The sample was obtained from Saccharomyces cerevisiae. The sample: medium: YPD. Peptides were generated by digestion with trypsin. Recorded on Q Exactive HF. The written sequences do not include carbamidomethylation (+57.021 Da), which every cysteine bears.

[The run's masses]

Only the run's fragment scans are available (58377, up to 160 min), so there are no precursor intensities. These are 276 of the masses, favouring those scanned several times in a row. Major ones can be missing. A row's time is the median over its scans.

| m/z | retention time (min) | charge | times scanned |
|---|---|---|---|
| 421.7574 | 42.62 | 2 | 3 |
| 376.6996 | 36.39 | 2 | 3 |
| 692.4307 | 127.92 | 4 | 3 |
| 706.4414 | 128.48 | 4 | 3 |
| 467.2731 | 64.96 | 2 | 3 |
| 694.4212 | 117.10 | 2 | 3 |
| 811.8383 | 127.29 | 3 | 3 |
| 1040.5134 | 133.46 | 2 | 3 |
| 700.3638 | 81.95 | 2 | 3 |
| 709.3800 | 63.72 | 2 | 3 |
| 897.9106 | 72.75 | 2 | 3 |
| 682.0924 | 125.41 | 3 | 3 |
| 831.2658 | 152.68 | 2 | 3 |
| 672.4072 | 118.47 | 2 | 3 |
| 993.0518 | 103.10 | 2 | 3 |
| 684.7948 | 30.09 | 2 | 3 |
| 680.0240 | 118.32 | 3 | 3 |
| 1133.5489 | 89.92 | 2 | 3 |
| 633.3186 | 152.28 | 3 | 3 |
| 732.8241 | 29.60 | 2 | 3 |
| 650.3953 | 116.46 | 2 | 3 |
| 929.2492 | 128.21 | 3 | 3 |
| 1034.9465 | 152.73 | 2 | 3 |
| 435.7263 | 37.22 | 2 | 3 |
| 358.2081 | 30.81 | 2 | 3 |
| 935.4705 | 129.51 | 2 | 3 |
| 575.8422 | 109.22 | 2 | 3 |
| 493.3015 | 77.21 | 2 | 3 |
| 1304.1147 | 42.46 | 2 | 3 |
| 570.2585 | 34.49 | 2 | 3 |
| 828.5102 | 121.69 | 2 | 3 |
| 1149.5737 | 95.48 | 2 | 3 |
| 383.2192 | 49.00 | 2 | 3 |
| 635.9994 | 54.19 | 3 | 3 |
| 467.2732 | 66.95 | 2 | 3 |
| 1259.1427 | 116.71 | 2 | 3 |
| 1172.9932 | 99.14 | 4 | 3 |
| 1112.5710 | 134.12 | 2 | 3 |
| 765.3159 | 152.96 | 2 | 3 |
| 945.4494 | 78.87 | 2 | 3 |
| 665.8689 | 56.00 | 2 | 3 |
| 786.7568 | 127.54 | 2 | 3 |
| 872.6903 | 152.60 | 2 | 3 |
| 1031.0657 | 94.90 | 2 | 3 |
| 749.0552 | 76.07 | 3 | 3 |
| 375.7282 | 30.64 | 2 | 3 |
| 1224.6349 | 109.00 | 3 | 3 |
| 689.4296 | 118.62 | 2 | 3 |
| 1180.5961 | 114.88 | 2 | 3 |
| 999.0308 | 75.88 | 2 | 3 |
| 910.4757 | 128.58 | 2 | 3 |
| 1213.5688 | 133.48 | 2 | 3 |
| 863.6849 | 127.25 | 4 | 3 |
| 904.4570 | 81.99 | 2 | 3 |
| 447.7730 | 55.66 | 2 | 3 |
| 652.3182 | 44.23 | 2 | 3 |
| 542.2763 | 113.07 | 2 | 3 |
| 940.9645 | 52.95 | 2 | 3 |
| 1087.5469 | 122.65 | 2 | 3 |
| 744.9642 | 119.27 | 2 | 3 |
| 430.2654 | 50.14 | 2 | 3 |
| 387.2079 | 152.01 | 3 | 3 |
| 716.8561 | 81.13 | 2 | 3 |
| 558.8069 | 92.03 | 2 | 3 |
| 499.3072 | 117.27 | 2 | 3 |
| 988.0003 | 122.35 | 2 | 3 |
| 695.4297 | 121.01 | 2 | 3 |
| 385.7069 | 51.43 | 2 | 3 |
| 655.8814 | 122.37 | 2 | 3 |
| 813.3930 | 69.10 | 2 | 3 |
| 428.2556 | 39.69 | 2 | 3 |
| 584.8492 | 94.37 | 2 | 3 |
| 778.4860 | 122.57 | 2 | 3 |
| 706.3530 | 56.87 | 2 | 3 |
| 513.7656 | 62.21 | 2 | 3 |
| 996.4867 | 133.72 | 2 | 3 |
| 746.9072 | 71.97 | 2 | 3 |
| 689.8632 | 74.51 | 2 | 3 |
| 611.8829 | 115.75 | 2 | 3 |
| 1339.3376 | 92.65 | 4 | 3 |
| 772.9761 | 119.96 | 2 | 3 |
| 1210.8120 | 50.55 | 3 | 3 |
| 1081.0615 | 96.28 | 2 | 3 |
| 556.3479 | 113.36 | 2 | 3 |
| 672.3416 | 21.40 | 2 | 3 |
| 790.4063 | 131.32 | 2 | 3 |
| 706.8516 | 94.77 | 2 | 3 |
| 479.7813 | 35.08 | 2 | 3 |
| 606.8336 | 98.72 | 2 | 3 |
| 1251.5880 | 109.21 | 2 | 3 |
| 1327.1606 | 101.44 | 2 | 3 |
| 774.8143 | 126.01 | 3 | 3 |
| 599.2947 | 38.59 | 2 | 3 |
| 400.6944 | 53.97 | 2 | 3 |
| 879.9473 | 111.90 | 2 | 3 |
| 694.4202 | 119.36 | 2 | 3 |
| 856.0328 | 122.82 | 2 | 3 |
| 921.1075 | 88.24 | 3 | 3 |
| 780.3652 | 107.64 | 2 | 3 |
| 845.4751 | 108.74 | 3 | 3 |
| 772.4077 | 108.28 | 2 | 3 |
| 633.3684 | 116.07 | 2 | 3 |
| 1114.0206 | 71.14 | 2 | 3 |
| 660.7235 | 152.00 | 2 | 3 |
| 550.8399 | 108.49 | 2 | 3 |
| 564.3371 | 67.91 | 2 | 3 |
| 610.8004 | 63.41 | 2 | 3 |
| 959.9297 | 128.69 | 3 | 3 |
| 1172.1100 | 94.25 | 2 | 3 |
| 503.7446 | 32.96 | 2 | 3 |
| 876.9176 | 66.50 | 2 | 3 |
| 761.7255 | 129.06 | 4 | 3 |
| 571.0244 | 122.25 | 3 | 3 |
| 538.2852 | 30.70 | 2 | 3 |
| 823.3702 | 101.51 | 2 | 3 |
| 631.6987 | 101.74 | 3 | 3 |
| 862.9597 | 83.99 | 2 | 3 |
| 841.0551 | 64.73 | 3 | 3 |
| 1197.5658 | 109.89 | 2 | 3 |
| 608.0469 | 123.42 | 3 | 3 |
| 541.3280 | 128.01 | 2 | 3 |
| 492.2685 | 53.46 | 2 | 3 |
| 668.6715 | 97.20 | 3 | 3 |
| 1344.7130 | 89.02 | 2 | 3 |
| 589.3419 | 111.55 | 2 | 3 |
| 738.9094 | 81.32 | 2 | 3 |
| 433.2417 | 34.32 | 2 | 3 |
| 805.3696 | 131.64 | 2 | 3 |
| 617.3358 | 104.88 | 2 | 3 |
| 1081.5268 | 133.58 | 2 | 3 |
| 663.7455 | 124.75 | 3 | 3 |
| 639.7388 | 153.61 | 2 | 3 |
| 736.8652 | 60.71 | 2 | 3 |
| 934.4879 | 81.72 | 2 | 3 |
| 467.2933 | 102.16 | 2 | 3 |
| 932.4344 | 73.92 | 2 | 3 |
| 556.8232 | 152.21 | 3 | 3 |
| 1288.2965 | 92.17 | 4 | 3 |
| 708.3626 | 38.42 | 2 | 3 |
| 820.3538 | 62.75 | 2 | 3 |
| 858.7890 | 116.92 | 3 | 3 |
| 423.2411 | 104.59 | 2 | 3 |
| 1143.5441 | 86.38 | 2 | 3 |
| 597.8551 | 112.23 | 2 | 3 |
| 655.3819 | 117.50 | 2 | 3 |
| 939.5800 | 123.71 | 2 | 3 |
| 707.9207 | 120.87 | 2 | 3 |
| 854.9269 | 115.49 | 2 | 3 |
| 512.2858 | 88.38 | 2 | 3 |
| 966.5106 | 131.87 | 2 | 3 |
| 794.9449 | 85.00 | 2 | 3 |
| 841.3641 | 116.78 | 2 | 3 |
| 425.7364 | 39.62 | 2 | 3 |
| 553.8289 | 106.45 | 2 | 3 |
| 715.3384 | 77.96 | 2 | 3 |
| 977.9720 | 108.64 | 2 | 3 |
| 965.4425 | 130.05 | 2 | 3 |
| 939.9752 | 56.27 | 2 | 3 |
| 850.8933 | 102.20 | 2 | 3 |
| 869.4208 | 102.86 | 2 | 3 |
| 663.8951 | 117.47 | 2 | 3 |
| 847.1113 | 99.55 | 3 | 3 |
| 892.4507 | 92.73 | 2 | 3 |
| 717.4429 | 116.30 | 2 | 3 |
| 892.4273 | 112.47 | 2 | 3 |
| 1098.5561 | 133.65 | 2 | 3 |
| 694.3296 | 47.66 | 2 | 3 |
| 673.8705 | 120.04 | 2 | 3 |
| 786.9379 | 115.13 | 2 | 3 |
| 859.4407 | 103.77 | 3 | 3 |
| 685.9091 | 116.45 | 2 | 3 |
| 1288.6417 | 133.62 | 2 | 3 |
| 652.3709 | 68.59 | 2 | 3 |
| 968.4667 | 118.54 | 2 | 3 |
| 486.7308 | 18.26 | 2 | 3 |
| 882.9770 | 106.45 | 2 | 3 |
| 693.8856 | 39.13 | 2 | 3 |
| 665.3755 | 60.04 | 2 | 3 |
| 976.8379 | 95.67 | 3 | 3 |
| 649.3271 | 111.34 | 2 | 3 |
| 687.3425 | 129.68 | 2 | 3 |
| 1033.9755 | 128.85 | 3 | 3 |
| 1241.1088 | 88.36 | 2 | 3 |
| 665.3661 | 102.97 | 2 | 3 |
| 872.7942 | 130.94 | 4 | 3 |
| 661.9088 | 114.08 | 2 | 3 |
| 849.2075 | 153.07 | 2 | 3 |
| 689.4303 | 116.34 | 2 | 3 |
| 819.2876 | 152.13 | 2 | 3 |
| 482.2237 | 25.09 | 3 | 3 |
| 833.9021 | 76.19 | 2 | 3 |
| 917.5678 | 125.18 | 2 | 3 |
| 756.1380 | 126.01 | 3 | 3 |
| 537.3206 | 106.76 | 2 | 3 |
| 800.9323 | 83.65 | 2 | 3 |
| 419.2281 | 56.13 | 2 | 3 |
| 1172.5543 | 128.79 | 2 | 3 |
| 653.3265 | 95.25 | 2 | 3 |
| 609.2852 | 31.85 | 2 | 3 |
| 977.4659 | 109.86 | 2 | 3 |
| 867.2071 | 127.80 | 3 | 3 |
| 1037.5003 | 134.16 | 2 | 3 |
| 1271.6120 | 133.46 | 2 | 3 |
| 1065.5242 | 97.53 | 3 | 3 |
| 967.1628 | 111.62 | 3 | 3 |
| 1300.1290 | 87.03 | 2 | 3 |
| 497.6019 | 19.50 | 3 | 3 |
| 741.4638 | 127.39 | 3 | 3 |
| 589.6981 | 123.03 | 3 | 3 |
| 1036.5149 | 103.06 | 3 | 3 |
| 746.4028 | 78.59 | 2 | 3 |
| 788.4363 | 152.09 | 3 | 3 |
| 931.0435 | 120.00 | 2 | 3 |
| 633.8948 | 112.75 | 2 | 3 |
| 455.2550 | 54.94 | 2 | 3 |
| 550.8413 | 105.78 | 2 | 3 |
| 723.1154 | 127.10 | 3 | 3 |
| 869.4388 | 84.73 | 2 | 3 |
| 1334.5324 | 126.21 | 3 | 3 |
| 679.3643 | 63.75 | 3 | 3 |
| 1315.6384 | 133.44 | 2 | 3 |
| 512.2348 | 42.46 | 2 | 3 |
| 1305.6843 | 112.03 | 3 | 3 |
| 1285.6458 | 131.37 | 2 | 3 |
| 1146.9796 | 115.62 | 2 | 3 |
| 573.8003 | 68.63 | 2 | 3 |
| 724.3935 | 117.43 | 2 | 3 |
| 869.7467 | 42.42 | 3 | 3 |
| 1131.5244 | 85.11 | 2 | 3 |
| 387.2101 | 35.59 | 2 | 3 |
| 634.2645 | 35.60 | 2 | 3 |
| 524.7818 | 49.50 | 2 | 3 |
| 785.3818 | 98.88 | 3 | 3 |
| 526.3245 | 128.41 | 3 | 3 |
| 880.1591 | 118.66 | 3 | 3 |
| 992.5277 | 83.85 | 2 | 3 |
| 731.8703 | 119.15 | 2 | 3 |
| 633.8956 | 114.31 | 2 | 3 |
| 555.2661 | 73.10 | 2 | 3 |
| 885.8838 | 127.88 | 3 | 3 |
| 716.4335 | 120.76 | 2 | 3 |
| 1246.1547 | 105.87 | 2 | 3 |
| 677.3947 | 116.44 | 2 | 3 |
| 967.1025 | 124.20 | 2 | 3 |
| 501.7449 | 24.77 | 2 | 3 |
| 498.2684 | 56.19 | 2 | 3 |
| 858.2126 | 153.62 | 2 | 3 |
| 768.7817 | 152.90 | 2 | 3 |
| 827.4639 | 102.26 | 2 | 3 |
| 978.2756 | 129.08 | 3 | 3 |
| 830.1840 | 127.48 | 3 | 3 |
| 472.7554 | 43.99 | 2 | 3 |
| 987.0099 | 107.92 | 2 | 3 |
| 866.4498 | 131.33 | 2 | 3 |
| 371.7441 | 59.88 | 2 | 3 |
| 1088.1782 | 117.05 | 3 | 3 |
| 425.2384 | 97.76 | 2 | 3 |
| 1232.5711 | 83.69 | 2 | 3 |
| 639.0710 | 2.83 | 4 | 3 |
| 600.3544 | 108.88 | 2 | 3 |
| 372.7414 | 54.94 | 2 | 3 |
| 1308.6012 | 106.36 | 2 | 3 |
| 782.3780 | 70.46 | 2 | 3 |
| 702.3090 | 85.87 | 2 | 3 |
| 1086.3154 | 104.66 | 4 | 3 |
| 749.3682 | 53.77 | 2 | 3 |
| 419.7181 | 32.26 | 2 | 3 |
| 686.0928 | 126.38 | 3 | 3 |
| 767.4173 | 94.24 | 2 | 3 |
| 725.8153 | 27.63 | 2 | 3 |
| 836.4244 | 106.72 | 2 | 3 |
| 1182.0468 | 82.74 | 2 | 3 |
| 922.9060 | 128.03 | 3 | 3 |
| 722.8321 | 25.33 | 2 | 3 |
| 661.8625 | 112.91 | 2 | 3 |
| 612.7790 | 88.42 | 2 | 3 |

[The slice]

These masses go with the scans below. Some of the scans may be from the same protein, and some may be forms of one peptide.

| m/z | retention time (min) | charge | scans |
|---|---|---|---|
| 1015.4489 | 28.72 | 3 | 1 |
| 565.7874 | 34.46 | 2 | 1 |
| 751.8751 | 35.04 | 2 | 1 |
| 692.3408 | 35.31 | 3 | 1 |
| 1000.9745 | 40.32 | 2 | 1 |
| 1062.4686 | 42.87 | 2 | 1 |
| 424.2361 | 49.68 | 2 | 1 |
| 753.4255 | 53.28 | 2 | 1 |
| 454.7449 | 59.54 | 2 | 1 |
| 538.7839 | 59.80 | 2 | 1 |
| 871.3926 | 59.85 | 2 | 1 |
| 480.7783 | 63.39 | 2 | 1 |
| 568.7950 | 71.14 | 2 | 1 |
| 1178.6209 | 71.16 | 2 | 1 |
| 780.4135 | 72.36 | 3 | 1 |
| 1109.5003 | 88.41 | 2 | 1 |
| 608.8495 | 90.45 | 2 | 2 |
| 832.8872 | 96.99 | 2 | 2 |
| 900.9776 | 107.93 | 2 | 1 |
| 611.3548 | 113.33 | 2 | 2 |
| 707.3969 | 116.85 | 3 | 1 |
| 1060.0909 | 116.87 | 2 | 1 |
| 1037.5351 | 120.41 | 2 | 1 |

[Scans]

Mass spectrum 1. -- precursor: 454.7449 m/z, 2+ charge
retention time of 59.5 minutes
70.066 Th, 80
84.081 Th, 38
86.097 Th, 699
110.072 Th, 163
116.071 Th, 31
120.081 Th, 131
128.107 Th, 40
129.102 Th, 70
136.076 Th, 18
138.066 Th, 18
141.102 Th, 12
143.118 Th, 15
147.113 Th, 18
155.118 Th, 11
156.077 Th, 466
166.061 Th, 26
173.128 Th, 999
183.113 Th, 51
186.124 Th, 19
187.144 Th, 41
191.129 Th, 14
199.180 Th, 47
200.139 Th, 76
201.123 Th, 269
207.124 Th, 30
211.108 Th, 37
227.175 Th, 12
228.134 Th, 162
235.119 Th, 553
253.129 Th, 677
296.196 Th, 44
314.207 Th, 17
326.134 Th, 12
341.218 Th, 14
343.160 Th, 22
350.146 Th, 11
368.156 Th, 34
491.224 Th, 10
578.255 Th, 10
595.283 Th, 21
Interpreted peaks: 156.077 is y1 | 253.129 is y2 | 368.156 is y3 | 595.283 is y5 | 201.123 is b2 | 314.207 is b3 | 138.066 is y1-H2O | 235.119 is y2-H2O | 350.146 is y3-H2O | 578.255 is y5-NH3 | 183.113 is b2-H2O | 296.196 is b3-H2O | 173.128 is a2 | 199.180 is int LL-CO | 200.139 is int LN-CO | 227.175 is int LL | 228.134 is int LN | 341.218 is int LLN | 343.160 is int NID | 70.066 is imm P | 86.097 is imm L/I | 110.072 is imm H
Potential peptides: {"SLLNIDPH": "95%"}

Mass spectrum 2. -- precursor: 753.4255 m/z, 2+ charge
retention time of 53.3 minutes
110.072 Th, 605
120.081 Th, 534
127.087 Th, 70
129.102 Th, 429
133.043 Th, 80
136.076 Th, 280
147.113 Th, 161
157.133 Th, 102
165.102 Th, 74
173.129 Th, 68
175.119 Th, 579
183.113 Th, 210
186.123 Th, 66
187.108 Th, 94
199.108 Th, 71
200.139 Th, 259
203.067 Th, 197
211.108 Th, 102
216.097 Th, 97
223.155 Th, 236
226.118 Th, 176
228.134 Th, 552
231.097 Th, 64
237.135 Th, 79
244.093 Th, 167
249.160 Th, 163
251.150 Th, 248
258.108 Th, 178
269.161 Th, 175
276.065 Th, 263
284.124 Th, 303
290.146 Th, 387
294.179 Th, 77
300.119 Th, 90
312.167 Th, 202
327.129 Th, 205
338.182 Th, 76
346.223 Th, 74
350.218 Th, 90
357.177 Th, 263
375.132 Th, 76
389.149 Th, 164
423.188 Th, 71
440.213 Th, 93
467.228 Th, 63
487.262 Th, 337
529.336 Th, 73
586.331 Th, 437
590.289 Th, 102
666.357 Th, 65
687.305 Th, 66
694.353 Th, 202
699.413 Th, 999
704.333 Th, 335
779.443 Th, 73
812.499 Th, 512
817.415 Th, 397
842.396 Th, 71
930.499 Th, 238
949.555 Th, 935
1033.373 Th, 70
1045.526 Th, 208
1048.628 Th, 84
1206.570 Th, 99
Interpreted peaks: 175.119 is y1 | 487.262 is y5 | 586.331 is y6 | 699.413 is y7 | 812.499 is y8 | 949.555 is y9 | 1048.628 is y10 | 228.134 is b2 | 357.177 is b3 | 694.353 is b6 | 312.167 is y3-NH3 | 211.108 is b2-NH3 | 440.213 is b4-H2O | 200.139 is a2 | 666.357 is a6 | 199.108 is int TP | 216.097 is int NE-CO | 223.155 is int HI-CO | 231.097 is int ET | 237.135 is int VH | 244.093 is int NE | 251.150 is int HI | 338.182 is int TVH | 350.218 is int VHI | 467.228 is int ETVH | 110.072 is imm H
Potential peptides: {"LNETVHILVGTPGR": "99%"}

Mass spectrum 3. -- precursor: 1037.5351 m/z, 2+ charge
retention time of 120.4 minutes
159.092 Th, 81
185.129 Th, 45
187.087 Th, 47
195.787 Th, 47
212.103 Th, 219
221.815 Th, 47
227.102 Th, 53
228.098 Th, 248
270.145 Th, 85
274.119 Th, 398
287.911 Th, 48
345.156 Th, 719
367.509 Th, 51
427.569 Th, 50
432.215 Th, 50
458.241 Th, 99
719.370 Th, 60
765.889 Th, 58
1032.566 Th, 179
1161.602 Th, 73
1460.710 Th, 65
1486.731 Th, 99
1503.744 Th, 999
Interpreted peaks: 719.370 is y6 | 1032.566 is y9 | 1161.602 is y10 | 1503.744 is y13 | 274.119 is b2 | 345.156 is b3 | 458.241 is b4 | 1486.731 is y13-NH3 | 185.129 is int AL | 212.103 is int PN | 159.092 is imm W
Potential peptides: {"SWALLPNMETVLNSLTER": "90%"}

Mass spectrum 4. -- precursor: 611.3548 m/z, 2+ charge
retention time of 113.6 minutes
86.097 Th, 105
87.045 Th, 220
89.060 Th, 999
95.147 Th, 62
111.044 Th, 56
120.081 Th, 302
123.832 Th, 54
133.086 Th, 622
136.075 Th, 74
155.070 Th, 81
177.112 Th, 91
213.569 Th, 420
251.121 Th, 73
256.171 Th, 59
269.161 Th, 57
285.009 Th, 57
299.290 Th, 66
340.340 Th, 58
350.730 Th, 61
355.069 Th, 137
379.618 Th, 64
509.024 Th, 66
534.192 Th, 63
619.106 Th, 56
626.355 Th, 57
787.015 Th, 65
Interpreted peaks: no ion series assigned
Potential peptides: no peptide assigned

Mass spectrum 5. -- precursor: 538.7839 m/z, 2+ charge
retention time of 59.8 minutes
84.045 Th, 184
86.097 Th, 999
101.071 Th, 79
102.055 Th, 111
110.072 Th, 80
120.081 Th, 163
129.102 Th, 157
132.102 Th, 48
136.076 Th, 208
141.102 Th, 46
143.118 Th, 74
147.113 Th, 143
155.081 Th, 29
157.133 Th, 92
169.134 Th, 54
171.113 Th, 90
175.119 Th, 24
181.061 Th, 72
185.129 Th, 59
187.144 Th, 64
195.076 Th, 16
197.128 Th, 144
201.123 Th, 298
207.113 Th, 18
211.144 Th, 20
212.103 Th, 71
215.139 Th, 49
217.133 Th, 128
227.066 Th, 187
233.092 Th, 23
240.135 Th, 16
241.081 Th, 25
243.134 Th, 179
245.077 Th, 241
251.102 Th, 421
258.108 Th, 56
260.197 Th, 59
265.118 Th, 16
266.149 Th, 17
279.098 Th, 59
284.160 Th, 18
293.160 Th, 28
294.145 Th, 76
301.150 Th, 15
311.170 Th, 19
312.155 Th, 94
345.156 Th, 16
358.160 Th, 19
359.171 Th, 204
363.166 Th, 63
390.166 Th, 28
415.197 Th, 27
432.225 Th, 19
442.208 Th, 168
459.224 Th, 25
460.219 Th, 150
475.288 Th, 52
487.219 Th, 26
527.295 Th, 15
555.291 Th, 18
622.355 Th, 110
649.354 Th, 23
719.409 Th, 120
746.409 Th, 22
Interpreted peaks: 147.113 is y1 | 260.197 is y2 | 475.288 is y4 | 622.355 is y5 | 719.409 is y6 | 245.077 is b2 | 358.160 is b3 | 129.102 is y1-H2O | 227.066 is b2-H2O | 102.055 is a1 | 345.156 is int FNT-H2O | 359.171 is int PFN | 363.166 is int FNT | 460.219 is int PFNT | 84.045 is imm E-H2O | 86.097 is imm L/I | 120.081 is imm F
Potential peptides: {"EDIPFNTIK": "99%"}

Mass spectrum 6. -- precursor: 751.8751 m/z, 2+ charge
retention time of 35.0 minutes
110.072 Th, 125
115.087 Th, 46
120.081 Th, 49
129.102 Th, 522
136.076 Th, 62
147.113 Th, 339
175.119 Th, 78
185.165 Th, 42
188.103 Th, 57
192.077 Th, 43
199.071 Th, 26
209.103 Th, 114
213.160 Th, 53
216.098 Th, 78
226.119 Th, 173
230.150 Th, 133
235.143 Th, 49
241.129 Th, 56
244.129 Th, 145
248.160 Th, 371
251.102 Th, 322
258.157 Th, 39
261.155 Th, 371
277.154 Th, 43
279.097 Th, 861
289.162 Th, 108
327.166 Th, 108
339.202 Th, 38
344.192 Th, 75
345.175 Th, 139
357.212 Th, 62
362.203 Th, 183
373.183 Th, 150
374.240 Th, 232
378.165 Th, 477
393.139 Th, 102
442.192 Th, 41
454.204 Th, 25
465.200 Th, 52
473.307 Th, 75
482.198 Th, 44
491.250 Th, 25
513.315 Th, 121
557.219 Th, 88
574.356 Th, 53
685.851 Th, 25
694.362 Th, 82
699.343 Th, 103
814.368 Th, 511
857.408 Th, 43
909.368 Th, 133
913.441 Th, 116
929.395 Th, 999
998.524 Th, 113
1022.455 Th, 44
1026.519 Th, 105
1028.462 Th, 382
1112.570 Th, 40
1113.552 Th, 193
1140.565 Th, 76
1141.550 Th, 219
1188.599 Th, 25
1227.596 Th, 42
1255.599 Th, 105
Interpreted peaks: 147.113 is y1 | 248.160 is y2 | 362.203 is y3 | 574.356 is y5 | 694.362 is y12(2+) | 373.183 is b3 | 699.343 is b6 | 814.368 is b7 | 929.395 is b8 | 465.200 is b8(2+) | 1028.462 is b9 | 1141.550 is b10 | 1255.599 is b11 | 129.102 is y1-H2O | 230.150 is y2-H2O | 344.192 is y3-H2O | 345.175 is y3-NH3 | 1113.552 is y10-NH3 | 685.851 is y12-NH3(2+) | 199.071 is b2-H2O | 1227.596 is a11 | 185.165 is int VL-CO | 188.103 is int NT-CO | 213.160 is int VL | 216.098 is int NT | 226.119 is int PQ | 258.157 is int TR | 327.166 is int PQT | 442.192 is int PQTD | 557.219 is int PQTDD
Potential peptides: {"DTRPQTDDVLNTK": "99%"}

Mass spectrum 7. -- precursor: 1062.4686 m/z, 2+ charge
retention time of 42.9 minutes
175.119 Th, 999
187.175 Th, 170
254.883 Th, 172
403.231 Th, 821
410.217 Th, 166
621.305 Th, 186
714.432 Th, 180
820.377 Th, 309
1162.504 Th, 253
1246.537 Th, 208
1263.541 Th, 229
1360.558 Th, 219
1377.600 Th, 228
Interpreted peaks: 175.119 is y1 | 403.231 is y3 | 820.377 is y7 | 1162.504 is y10 | 1263.541 is y11 | 1377.600 is y12 | 1246.537 is y11-NH3 | 1360.558 is y12-NH3
Potential peptides: {"GSINNNFNTNNNSNTDLDR": "90%"}

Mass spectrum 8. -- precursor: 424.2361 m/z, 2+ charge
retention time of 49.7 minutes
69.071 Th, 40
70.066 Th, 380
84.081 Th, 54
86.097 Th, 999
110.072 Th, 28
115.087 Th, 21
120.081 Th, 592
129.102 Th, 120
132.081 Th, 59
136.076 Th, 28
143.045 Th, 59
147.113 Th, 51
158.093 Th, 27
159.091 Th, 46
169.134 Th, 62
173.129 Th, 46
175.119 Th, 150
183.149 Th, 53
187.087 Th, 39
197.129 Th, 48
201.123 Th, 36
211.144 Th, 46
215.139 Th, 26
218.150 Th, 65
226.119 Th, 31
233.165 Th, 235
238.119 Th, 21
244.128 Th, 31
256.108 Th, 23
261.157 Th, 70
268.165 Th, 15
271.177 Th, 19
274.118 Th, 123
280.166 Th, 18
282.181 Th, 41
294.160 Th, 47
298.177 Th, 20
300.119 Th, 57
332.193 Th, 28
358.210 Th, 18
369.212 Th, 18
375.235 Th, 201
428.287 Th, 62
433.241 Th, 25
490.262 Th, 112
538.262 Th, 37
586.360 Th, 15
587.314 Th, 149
Interpreted peaks: 175.119 is y1 | 375.235 is y3 | 490.262 is y4 | 211.144 is b2 | 358.210 is b3 | 158.093 is y1-NH3 | 183.149 is a2 | 173.129 is int VT-CO | 201.123 is int VT | 70.066 is imm P | 86.097 is imm L/I | 120.081 is imm F
Potential peptides: {"LPFDVTR": "75%"}

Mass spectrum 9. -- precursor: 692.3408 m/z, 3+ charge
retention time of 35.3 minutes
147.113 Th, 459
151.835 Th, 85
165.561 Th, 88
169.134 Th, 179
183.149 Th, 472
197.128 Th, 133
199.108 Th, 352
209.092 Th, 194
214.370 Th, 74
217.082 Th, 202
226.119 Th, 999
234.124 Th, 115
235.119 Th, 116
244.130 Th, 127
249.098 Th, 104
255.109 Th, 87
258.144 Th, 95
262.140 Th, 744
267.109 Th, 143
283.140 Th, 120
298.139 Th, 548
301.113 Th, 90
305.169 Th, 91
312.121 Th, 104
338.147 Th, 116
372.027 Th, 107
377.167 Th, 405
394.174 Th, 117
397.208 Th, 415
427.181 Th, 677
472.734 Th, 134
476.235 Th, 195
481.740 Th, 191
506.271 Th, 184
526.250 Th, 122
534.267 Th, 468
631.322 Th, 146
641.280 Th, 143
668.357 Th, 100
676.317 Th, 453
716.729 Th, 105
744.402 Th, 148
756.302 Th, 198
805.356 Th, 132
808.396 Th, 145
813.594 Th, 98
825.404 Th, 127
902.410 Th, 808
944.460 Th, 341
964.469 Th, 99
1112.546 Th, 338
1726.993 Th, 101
Interpreted peaks: 147.113 is y1 | 262.140 is y2 | 377.167 is y3 | 476.235 is y4 | 676.317 is y6 | 805.356 is y7 | 902.410 is y8 | 1112.546 is y10 | 301.113 is b3 | 825.404 is b8 | 481.740 is b9(2+) | 244.130 is y2-H2O | 394.174 is y7-H2O(2+) | 472.734 is b9-H2O(2+) | 298.139 is int PEA | 338.147 is int AEH | 397.208 is int PVAE | 427.181 is int PEAE | 526.250 is int PEAEV | 534.267 is int PVAEH | 631.322 is int PVAEHP | 641.280 is int PEAEVD
Potential peptides: {"EGNKPVAEHPLPEAEVDDK isolated at M+1": "99%"}

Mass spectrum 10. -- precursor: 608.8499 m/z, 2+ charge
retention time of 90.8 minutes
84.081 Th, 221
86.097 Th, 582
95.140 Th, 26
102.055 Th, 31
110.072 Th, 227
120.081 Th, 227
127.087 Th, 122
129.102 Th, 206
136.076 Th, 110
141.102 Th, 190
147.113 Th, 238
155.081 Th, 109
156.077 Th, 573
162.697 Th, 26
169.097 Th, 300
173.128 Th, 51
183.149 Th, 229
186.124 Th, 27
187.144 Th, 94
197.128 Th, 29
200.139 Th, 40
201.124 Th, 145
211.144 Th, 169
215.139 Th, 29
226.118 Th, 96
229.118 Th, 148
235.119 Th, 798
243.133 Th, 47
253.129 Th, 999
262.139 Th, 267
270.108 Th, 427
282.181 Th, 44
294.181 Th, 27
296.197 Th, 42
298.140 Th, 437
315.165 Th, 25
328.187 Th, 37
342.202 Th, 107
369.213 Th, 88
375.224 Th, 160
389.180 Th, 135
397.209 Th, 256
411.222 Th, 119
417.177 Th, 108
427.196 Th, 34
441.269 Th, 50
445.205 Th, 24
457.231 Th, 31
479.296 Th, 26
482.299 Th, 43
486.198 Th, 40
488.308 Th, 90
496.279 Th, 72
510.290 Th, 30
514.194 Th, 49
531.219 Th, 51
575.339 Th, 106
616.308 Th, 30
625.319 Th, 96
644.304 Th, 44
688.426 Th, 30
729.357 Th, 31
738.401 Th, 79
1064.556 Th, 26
Interpreted peaks: 156.077 is y1 | 253.129 is y2 | 479.296 is y4 | 211.144 is b2 | 282.181 is b3 | 411.222 is b4 | 510.290 is b5 | 738.401 is b7 | 235.119 is y2-H2O | 183.149 is a2 | 482.299 is a5 | 298.140 is int PAE | 328.187 is int EVV | 342.202 is int VEL | 397.209 is int PAEV | 441.269 is int VVEL | 457.231 is int EVVE | 496.279 is int PAEVV | 625.319 is int PAEVVE | 86.097 is imm L/I | 102.055 is imm E | 110.072 is imm H
Potential peptides: {"LPAEVVELLPH": "99%"}

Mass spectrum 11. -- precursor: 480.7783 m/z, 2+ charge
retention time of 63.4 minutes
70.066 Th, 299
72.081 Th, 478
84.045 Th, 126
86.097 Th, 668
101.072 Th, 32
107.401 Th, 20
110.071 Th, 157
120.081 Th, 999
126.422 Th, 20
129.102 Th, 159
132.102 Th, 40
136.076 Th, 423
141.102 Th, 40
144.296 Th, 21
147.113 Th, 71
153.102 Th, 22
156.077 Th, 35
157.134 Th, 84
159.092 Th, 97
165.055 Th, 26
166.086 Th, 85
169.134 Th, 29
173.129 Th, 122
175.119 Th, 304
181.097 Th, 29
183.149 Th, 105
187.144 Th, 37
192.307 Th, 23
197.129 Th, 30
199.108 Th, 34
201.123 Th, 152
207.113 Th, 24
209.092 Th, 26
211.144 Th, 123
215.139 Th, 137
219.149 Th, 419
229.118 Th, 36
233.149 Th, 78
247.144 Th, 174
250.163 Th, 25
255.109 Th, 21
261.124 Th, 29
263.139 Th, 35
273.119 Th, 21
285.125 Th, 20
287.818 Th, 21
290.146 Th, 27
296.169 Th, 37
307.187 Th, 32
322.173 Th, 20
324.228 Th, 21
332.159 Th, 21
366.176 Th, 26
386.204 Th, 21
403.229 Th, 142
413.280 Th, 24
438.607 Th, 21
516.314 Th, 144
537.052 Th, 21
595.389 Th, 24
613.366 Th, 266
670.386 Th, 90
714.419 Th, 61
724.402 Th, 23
Interpreted peaks: 175.119 is y1 | 290.146 is y2 | 403.229 is y3 | 516.314 is y4 | 613.366 is y5 | 307.187 is y5(2+) | 714.419 is y6 | 247.144 is b2 | 273.119 is y2-NH3 | 386.204 is y3-NH3 | 219.149 is a2 | 181.097 is int TP-H2O | 183.149 is int PL-CO | 199.108 is int TP | 201.123 is int LD-CO | 211.144 is int PL | 229.118 is int LD | 324.228 is int PLL | 70.066 is imm P | 72.081 is imm V | 86.097 is imm L/I | 120.081 is imm F
Potential peptides: {"VFTPLLDR": "99%"}

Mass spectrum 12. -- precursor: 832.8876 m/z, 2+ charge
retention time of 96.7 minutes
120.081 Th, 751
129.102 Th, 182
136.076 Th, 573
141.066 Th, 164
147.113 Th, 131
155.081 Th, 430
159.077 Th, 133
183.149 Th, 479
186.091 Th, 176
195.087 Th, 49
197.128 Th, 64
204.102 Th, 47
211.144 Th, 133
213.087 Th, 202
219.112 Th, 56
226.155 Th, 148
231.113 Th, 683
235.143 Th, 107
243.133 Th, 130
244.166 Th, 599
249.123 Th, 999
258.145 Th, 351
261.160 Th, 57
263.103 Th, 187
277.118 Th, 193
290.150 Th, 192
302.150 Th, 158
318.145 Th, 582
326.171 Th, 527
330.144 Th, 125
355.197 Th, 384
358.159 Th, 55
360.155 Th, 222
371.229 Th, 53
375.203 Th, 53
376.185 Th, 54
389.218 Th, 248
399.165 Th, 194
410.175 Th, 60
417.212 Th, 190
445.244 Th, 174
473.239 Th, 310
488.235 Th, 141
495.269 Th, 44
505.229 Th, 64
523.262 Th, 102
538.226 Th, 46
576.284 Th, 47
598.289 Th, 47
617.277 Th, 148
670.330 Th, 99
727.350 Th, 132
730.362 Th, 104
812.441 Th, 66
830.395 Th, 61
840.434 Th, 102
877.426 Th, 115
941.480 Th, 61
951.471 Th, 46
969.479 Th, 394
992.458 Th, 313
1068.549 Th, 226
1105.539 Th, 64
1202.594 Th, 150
Interpreted peaks: 147.113 is y1 | 244.166 is y2 | 488.235 is y4 | 617.277 is y5 | 730.362 is y6 | 877.426 is y7 | 992.458 is y8 | 1105.539 is y9 | 1202.594 is y10 | 277.118 is b2 | 129.102 is y1-H2O | 226.155 is y2-H2O | 355.197 is y3-H2O | 330.144 is b3-H2O | 249.123 is a2 | 326.171 is int DPI | 358.159 is int IED | 376.185 is int IDF | 473.239 is int PIDF | 505.229 is int DFIE | 120.081 is imm F
Potential peptides: {"EFADPIDFIEDEPK": "99%"}

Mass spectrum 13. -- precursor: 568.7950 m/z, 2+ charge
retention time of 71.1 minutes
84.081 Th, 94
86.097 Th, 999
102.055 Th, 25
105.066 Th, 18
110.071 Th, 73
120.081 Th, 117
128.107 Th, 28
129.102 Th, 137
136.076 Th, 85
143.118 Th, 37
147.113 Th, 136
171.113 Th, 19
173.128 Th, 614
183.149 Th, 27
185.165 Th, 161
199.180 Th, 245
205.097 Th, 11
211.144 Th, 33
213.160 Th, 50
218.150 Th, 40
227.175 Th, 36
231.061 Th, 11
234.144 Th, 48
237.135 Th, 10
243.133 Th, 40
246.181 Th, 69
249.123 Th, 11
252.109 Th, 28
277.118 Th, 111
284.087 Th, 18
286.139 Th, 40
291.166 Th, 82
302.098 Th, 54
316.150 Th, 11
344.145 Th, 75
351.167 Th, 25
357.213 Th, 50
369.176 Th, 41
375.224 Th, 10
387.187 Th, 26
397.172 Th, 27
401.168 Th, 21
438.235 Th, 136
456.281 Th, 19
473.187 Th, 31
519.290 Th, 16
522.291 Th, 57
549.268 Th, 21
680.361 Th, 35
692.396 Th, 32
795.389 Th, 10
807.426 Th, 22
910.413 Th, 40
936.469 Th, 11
Interpreted peaks: 147.113 is y1 | 234.144 is y2 | 291.166 is y3 | 438.235 is y4 | 680.361 is y6 | 795.389 is y7 | 910.413 is y8 | 227.175 is b2 | 129.102 is y1-H2O | 549.268 is y5-H2O | 199.180 is a2 | 205.097 is int FG | 231.061 is int DD | 243.133 is int LE | 249.123 is int EF-CO | 277.118 is int EF | 344.145 is int LDD | 473.187 is int DDLE | 84.081 is imm K-NH3 | 86.097 is imm L/I | 102.055 is imm E | 120.081 is imm F
Potential peptides: {"LLDDLEFGSK": "99%"}

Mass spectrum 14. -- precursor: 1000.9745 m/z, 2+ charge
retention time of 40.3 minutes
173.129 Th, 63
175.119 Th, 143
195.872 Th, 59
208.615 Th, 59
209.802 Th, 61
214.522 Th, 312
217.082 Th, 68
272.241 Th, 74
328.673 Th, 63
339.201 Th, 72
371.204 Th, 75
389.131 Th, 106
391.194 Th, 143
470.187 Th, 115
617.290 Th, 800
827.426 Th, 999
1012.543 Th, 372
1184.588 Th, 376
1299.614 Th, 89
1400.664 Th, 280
Interpreted peaks: 175.119 is y1 | 391.194 is y3 | 617.290 is y5 | 827.426 is y7 | 1012.543 is y9 | 1184.588 is y11 | 1299.614 is y12 | 1400.664 is y13 | 173.129 is a2 | 217.082 is int SE | 389.131 is int SEDG
Potential peptides: {"LSEDGVTDGDGKPIPESER": "90%"}

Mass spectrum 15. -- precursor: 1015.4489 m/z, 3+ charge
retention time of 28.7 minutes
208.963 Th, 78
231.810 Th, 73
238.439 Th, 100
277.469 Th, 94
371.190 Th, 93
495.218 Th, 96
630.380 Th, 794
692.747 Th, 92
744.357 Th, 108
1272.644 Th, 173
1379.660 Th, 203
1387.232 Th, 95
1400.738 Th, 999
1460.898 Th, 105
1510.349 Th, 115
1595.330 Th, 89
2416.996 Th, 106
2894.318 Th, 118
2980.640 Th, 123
Interpreted peaks: no ion series assigned
Potential peptides: no reliable match

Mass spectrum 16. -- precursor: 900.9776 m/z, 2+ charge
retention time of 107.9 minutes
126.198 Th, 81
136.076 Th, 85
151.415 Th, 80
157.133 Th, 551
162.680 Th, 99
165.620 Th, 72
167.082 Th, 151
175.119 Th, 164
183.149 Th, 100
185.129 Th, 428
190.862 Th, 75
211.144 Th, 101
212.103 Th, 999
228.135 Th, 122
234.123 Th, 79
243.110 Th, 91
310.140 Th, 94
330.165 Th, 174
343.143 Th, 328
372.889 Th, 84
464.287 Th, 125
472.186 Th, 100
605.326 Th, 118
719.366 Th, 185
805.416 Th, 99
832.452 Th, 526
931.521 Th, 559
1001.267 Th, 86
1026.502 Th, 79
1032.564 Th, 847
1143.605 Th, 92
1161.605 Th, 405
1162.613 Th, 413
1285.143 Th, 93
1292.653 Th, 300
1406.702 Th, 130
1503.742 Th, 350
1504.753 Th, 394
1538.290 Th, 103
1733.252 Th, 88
Relative to scan 3, the neutral mass is about 273.11 Da lighter. The peaks in common include scan 3's y6, y9, y10 and y13. Shifted by that mass: scan 3's b4 to 185.129 (b2 here).
Interpreted peaks: 175.119 is y1 | 605.326 is y5 | 719.366 is y6 | 832.452 is y7 | 931.521 is y8 | 1032.564 is y9 | 1161.605 is y10 | 1292.653 is y11 | 1406.702 is y12 | 1503.742 is y13 | 185.129 is b2 | 1143.605 is y10-H2O | 157.133 is a2 | 183.149 is int LP-CO | 211.144 is int LP | 212.103 is int PN | 228.135 is int LN | 330.165 is int ETV | 343.143 is int PNM | 472.186 is int PNME | 1162.613 is y10+i | 1504.753 is y13+i
Potential peptides: {"ALLPNMETVLNSLTER": "99%"}

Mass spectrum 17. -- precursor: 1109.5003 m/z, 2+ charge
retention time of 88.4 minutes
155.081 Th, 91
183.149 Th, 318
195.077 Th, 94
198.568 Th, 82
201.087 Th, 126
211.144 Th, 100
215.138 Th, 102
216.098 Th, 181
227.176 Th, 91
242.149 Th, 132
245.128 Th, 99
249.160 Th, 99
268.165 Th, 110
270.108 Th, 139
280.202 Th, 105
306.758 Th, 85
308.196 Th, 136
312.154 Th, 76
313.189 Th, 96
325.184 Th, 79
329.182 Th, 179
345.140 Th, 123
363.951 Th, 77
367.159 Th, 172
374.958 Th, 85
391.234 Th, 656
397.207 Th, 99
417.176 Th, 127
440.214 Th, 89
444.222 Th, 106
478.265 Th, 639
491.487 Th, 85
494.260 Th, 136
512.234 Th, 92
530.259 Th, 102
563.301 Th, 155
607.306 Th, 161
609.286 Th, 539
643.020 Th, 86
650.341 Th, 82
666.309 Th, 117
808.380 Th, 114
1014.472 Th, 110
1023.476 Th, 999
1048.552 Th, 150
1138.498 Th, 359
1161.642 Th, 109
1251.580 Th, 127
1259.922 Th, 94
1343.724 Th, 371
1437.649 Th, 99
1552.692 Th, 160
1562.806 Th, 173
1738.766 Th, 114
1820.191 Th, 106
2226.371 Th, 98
Interpreted peaks: 391.234 is y3 | 478.265 is y4 | 607.306 is y5 | 808.380 is y7 | 1023.476 is y9 | 1138.498 is y10 | 1251.580 is y11 | 1437.649 is y12 | 1552.692 is y13 | 1738.766 is y15 | 270.108 is b3 | 367.159 is b4 | 666.309 is b7 | 1014.472 is y18-H2O(2+) | 183.149 is int PI-CO | 211.144 is int PI | 216.098 is int SQ | 245.128 is int PF | 268.165 is int PIG | 308.196 is int PPI | 397.207 is int PIGE | 494.260 is int PPIGE | 512.234 is int PIGED | 609.286 is int PPIGED
Potential peptides: {"GDPPIGEDWLDSQSNESPFK": "99%"}

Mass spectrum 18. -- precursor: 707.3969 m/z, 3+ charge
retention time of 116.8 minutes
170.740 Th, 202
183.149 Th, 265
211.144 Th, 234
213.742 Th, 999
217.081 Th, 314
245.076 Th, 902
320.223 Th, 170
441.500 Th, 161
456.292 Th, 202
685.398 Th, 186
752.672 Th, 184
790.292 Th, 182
Interpreted peaks: 456.292 is y4 | 685.398 is y6 | 245.076 is b2 | 217.081 is a2 | 183.149 is int PI-CO | 211.144 is int PI
Potential peptides: {"DEVVPIVIQIVNDTQPAIR isolated at M+1": "60%"}

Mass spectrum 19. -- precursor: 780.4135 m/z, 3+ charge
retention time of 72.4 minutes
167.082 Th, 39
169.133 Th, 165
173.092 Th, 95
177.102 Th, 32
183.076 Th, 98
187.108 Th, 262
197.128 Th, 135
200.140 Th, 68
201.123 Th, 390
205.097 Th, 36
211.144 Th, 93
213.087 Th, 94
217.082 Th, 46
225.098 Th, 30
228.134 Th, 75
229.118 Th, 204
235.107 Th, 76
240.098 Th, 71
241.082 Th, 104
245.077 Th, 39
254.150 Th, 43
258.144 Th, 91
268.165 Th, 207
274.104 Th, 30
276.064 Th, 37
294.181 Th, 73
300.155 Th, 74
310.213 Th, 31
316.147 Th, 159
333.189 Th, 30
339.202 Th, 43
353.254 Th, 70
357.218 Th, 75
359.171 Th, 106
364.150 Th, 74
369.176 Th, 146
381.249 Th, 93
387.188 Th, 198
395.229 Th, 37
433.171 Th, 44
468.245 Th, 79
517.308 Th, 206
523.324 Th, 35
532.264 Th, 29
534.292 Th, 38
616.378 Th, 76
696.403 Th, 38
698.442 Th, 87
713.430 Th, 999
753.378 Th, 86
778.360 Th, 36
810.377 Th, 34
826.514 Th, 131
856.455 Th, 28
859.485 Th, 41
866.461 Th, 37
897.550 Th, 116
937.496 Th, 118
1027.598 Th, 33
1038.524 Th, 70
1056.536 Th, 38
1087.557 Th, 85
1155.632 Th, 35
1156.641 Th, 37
Interpreted peaks: 333.189 is y3 | 517.308 is y5 | 616.378 is y6 | 713.430 is y7 | 357.218 is y7(2+) | 826.514 is y8 | 897.550 is y9 | 1155.632 is y11 | 1056.536 is b10 | 696.403 is y7-NH3 | 183.076 is b2-H2O | 240.098 is b3-H2O | 1038.524 is b10-H2O | 173.092 is a2 | 268.165 is int PVA | 310.213 is int IPV | 339.202 is int PIQ | 381.249 is int AIPV | 395.229 is int PSPI | 468.245 is int PIQE | 1156.641 is y11+i
Potential peptides: {"EAGFEKPSPIQEEAIPVAITGR": "90%"}

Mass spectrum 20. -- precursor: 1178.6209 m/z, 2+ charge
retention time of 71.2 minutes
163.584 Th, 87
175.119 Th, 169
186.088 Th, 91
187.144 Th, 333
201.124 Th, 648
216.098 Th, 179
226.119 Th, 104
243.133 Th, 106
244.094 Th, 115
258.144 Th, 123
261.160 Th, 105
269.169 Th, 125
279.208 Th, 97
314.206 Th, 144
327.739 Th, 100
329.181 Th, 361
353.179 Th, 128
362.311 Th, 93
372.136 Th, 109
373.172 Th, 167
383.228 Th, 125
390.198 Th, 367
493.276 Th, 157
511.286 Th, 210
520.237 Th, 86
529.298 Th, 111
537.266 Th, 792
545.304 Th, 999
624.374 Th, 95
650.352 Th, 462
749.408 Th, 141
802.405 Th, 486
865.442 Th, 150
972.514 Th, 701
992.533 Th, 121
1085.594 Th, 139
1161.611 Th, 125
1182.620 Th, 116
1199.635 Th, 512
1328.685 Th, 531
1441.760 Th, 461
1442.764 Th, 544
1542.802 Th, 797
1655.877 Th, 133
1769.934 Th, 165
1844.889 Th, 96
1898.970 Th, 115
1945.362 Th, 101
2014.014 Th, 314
Interpreted peaks: 175.119 is y1 | 545.304 is y5 | 802.405 is y7 | 972.514 is y9 | 1085.594 is y10 | 1199.635 is y11 | 1328.685 is y12 | 1542.802 is y14 | 1655.877 is y15 | 1769.934 is y16 | 1898.970 is y17 | 2014.014 is y18 | 1441.760 is b13 | 1182.620 is y11-NH3 | 187.144 is a2 | 216.098 is int EN-CO | 243.133 is int LE | 244.094 is int EN | 329.181 is int NLT | 373.172 is int KDE | 1442.764 is b13+i
Potential peptides: {"TIKDENLTLENLGIQEPSSVR": "99%"}

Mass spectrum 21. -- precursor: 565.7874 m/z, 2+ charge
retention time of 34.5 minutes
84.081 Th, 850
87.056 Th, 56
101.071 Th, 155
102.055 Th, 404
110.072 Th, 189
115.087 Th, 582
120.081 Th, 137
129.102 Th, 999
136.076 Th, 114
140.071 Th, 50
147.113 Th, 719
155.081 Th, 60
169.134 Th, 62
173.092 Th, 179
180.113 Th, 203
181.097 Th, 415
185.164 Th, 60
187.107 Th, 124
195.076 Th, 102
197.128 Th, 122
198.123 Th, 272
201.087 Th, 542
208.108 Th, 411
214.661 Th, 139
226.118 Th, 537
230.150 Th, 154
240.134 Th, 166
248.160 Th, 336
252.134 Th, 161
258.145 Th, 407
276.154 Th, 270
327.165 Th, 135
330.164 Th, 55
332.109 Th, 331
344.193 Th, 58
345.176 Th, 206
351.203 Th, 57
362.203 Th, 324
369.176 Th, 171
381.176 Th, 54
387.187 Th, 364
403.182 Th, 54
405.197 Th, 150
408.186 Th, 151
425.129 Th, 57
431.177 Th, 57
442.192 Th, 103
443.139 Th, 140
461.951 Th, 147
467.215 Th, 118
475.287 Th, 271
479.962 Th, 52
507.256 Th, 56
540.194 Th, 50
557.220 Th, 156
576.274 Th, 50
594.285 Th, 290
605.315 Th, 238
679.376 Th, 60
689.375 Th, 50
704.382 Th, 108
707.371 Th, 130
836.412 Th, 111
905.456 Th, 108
Against scan 6, the neutral mass is about 372.18 Da lighter. The peaks in common include that scan's y1, y2 and y3. Shifted by that mass: scan 6's b6 to 327.165 (b3 here), b7 to 442.192 (b4 here), b8 to 557.220 (b5 here).
Interpreted peaks: 147.113 is y1 | 248.160 is y2 | 362.203 is y3 | 475.287 is y4 | 905.456 is y8 | 226.118 is b2 | 327.165 is b3 | 442.192 is b4 | 557.220 is b5 | 129.102 is y1-H2O | 230.150 is y2-H2O | 344.193 is y3-H2O | 345.176 is y3-NH3 | 208.108 is b2-H2O | 540.194 is b5-NH3 | 198.123 is a2 | 332.109 is int TDD | 431.177 is int TDDV | 84.081 is imm K-NH3 | 87.056 is imm N | 101.071 is imm Q
Potential peptides: {"PQTDDVLNTK": "99%"}

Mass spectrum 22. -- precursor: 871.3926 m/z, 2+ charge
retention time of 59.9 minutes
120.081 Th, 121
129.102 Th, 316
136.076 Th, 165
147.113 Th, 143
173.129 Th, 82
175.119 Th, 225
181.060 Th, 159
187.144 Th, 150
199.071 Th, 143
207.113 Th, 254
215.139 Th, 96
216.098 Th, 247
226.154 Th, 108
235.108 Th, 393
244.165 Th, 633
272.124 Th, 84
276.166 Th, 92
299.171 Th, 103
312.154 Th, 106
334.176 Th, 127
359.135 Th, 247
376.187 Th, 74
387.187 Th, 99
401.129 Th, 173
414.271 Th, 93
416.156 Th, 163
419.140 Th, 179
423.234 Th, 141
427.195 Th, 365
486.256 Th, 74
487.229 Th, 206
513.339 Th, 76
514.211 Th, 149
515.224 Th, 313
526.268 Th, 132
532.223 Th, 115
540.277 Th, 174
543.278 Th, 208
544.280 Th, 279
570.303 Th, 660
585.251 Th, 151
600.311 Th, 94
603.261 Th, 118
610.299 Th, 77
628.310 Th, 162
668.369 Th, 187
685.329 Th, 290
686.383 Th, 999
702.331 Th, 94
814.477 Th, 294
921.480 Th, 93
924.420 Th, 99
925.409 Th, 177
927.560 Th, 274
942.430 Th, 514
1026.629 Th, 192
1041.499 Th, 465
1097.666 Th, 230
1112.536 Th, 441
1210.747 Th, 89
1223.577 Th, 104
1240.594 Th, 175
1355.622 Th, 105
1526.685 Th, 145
Interpreted peaks: 175.119 is y1 | 276.166 is y2 | 423.234 is y3 | 570.303 is y4 | 685.329 is y5 | 942.430 is y7 | 1041.499 is y8 | 1112.536 is y9 | 1240.594 is y10 | 1355.622 is y11 | 1526.685 is y13 | 216.098 is b2 | 924.420 is y7-H2O | 925.409 is y7-NH3 | 1223.577 is y10-NH3 | 199.071 is b2-NH3 | 299.171 is int QAV | 120.081 is imm F
Potential peptides: {"SQGNDQAVQEDFFTR": "99%"}

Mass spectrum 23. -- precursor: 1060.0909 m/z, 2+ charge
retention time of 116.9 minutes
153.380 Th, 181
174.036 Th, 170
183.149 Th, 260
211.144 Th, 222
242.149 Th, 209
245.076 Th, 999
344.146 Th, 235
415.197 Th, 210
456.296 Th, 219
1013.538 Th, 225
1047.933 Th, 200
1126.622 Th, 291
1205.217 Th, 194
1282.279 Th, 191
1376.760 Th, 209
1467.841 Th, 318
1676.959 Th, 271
Interpreted peaks: 456.296 is y4 | 1013.538 is y9 | 1126.622 is y10 | 1676.959 is y15 | 245.076 is b2 | 344.146 is b3 | 183.149 is int PI-CO | 211.144 is int PI | 242.149 is int IQ
Potential peptides: {"DEVVPIVIQIVNDTQPAIR": "90%"}

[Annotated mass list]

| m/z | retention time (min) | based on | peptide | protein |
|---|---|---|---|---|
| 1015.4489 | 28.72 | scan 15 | unknown | - |
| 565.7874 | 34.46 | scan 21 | PQTDDVLNTK | DHH1 |
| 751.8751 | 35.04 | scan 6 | DTRPQTDDVLNTK | DHH1 |
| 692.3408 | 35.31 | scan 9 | EGNKPVAEHPLPEAEVDDK isolated at M+1 | SEG1 |
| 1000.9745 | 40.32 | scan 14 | LSEDGVTDGDGKPIPESER | RSC3 |
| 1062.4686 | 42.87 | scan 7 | GSINNNFNTNNNSNTDLDR | DHH1 |
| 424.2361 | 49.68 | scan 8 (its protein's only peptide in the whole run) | LPFDVTR (uncertain) | GPI10, if the peptide is right (rests on one peptide) |
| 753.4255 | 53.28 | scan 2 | LNETVHILVGTPGR | DHH1 |
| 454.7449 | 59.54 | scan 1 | SLLNIDPH | NIP1 |
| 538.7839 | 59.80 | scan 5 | EDIPFNTIK | UBX4 |
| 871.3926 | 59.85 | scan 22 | SQGNDQAVQEDFFTR | NIP1 |
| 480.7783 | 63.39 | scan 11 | VFTPLLDR | STU2 |
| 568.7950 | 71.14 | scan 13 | LLDDLEFGSK | UBX4 |
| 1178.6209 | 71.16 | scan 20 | TIKDENLTLENLGIQEPSSVR | UBX4 |
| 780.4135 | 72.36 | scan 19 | EAGFEKPSPIQEEAIPVAITGR | DHH1 |
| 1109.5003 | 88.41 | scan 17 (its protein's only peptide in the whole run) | GDPPIGEDWLDSQSNESPFK | MET12 (rests on one peptide) |
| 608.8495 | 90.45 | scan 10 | LPAEVVELLPH | SPT4 |
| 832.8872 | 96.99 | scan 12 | EFADPIDFIEDEPK | NIP1 |
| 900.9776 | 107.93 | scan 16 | ALLPNMETVLNSLTER | NIP1 |
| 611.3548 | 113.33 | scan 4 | likely an ethoxylated polymer, in a series with steps of C2H4O | - |
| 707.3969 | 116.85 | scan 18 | DEVVPIVIQIVNDTQPAIR isolated at M+1 (uncertain) | STU2, if the peptide is right |
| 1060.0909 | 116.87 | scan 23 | DEVVPIVIQIVNDTQPAIR | STU2 |
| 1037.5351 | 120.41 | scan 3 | SWALLPNMETVLNSLTER | NIP1 |

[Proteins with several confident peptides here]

- Scans 1, 3, 12, 16 and 22: 5 peptides of Eukaryotic translation initiation factor 3 subunit C (NIP1, P32497). These scans cover residues 243-257, 343-356, 383-390 and 699-716 of its 812 residues.
- Scans 2, 6, 7, 19 and 21: 5 peptides of ATP-dependent RNA helicase DHH1 (DHH1, P39517). These scans cover residues 2-20, 32-44, 63-84 and 161-174 of its 506 residues.
- Scans 5, 13 and 20: 3 peptides of UBX domain-containing protein 4 (UBX4, P54730). These scans cover residues 86-94, 143-163 and 336-345 of its 416 residues.
- Scans 11 and 23: 2 peptides of Protein STU2 (STU2, P46675). These scans cover residues 416-423 and 501-519 of its 888 residues. Scan 18 may belong here too.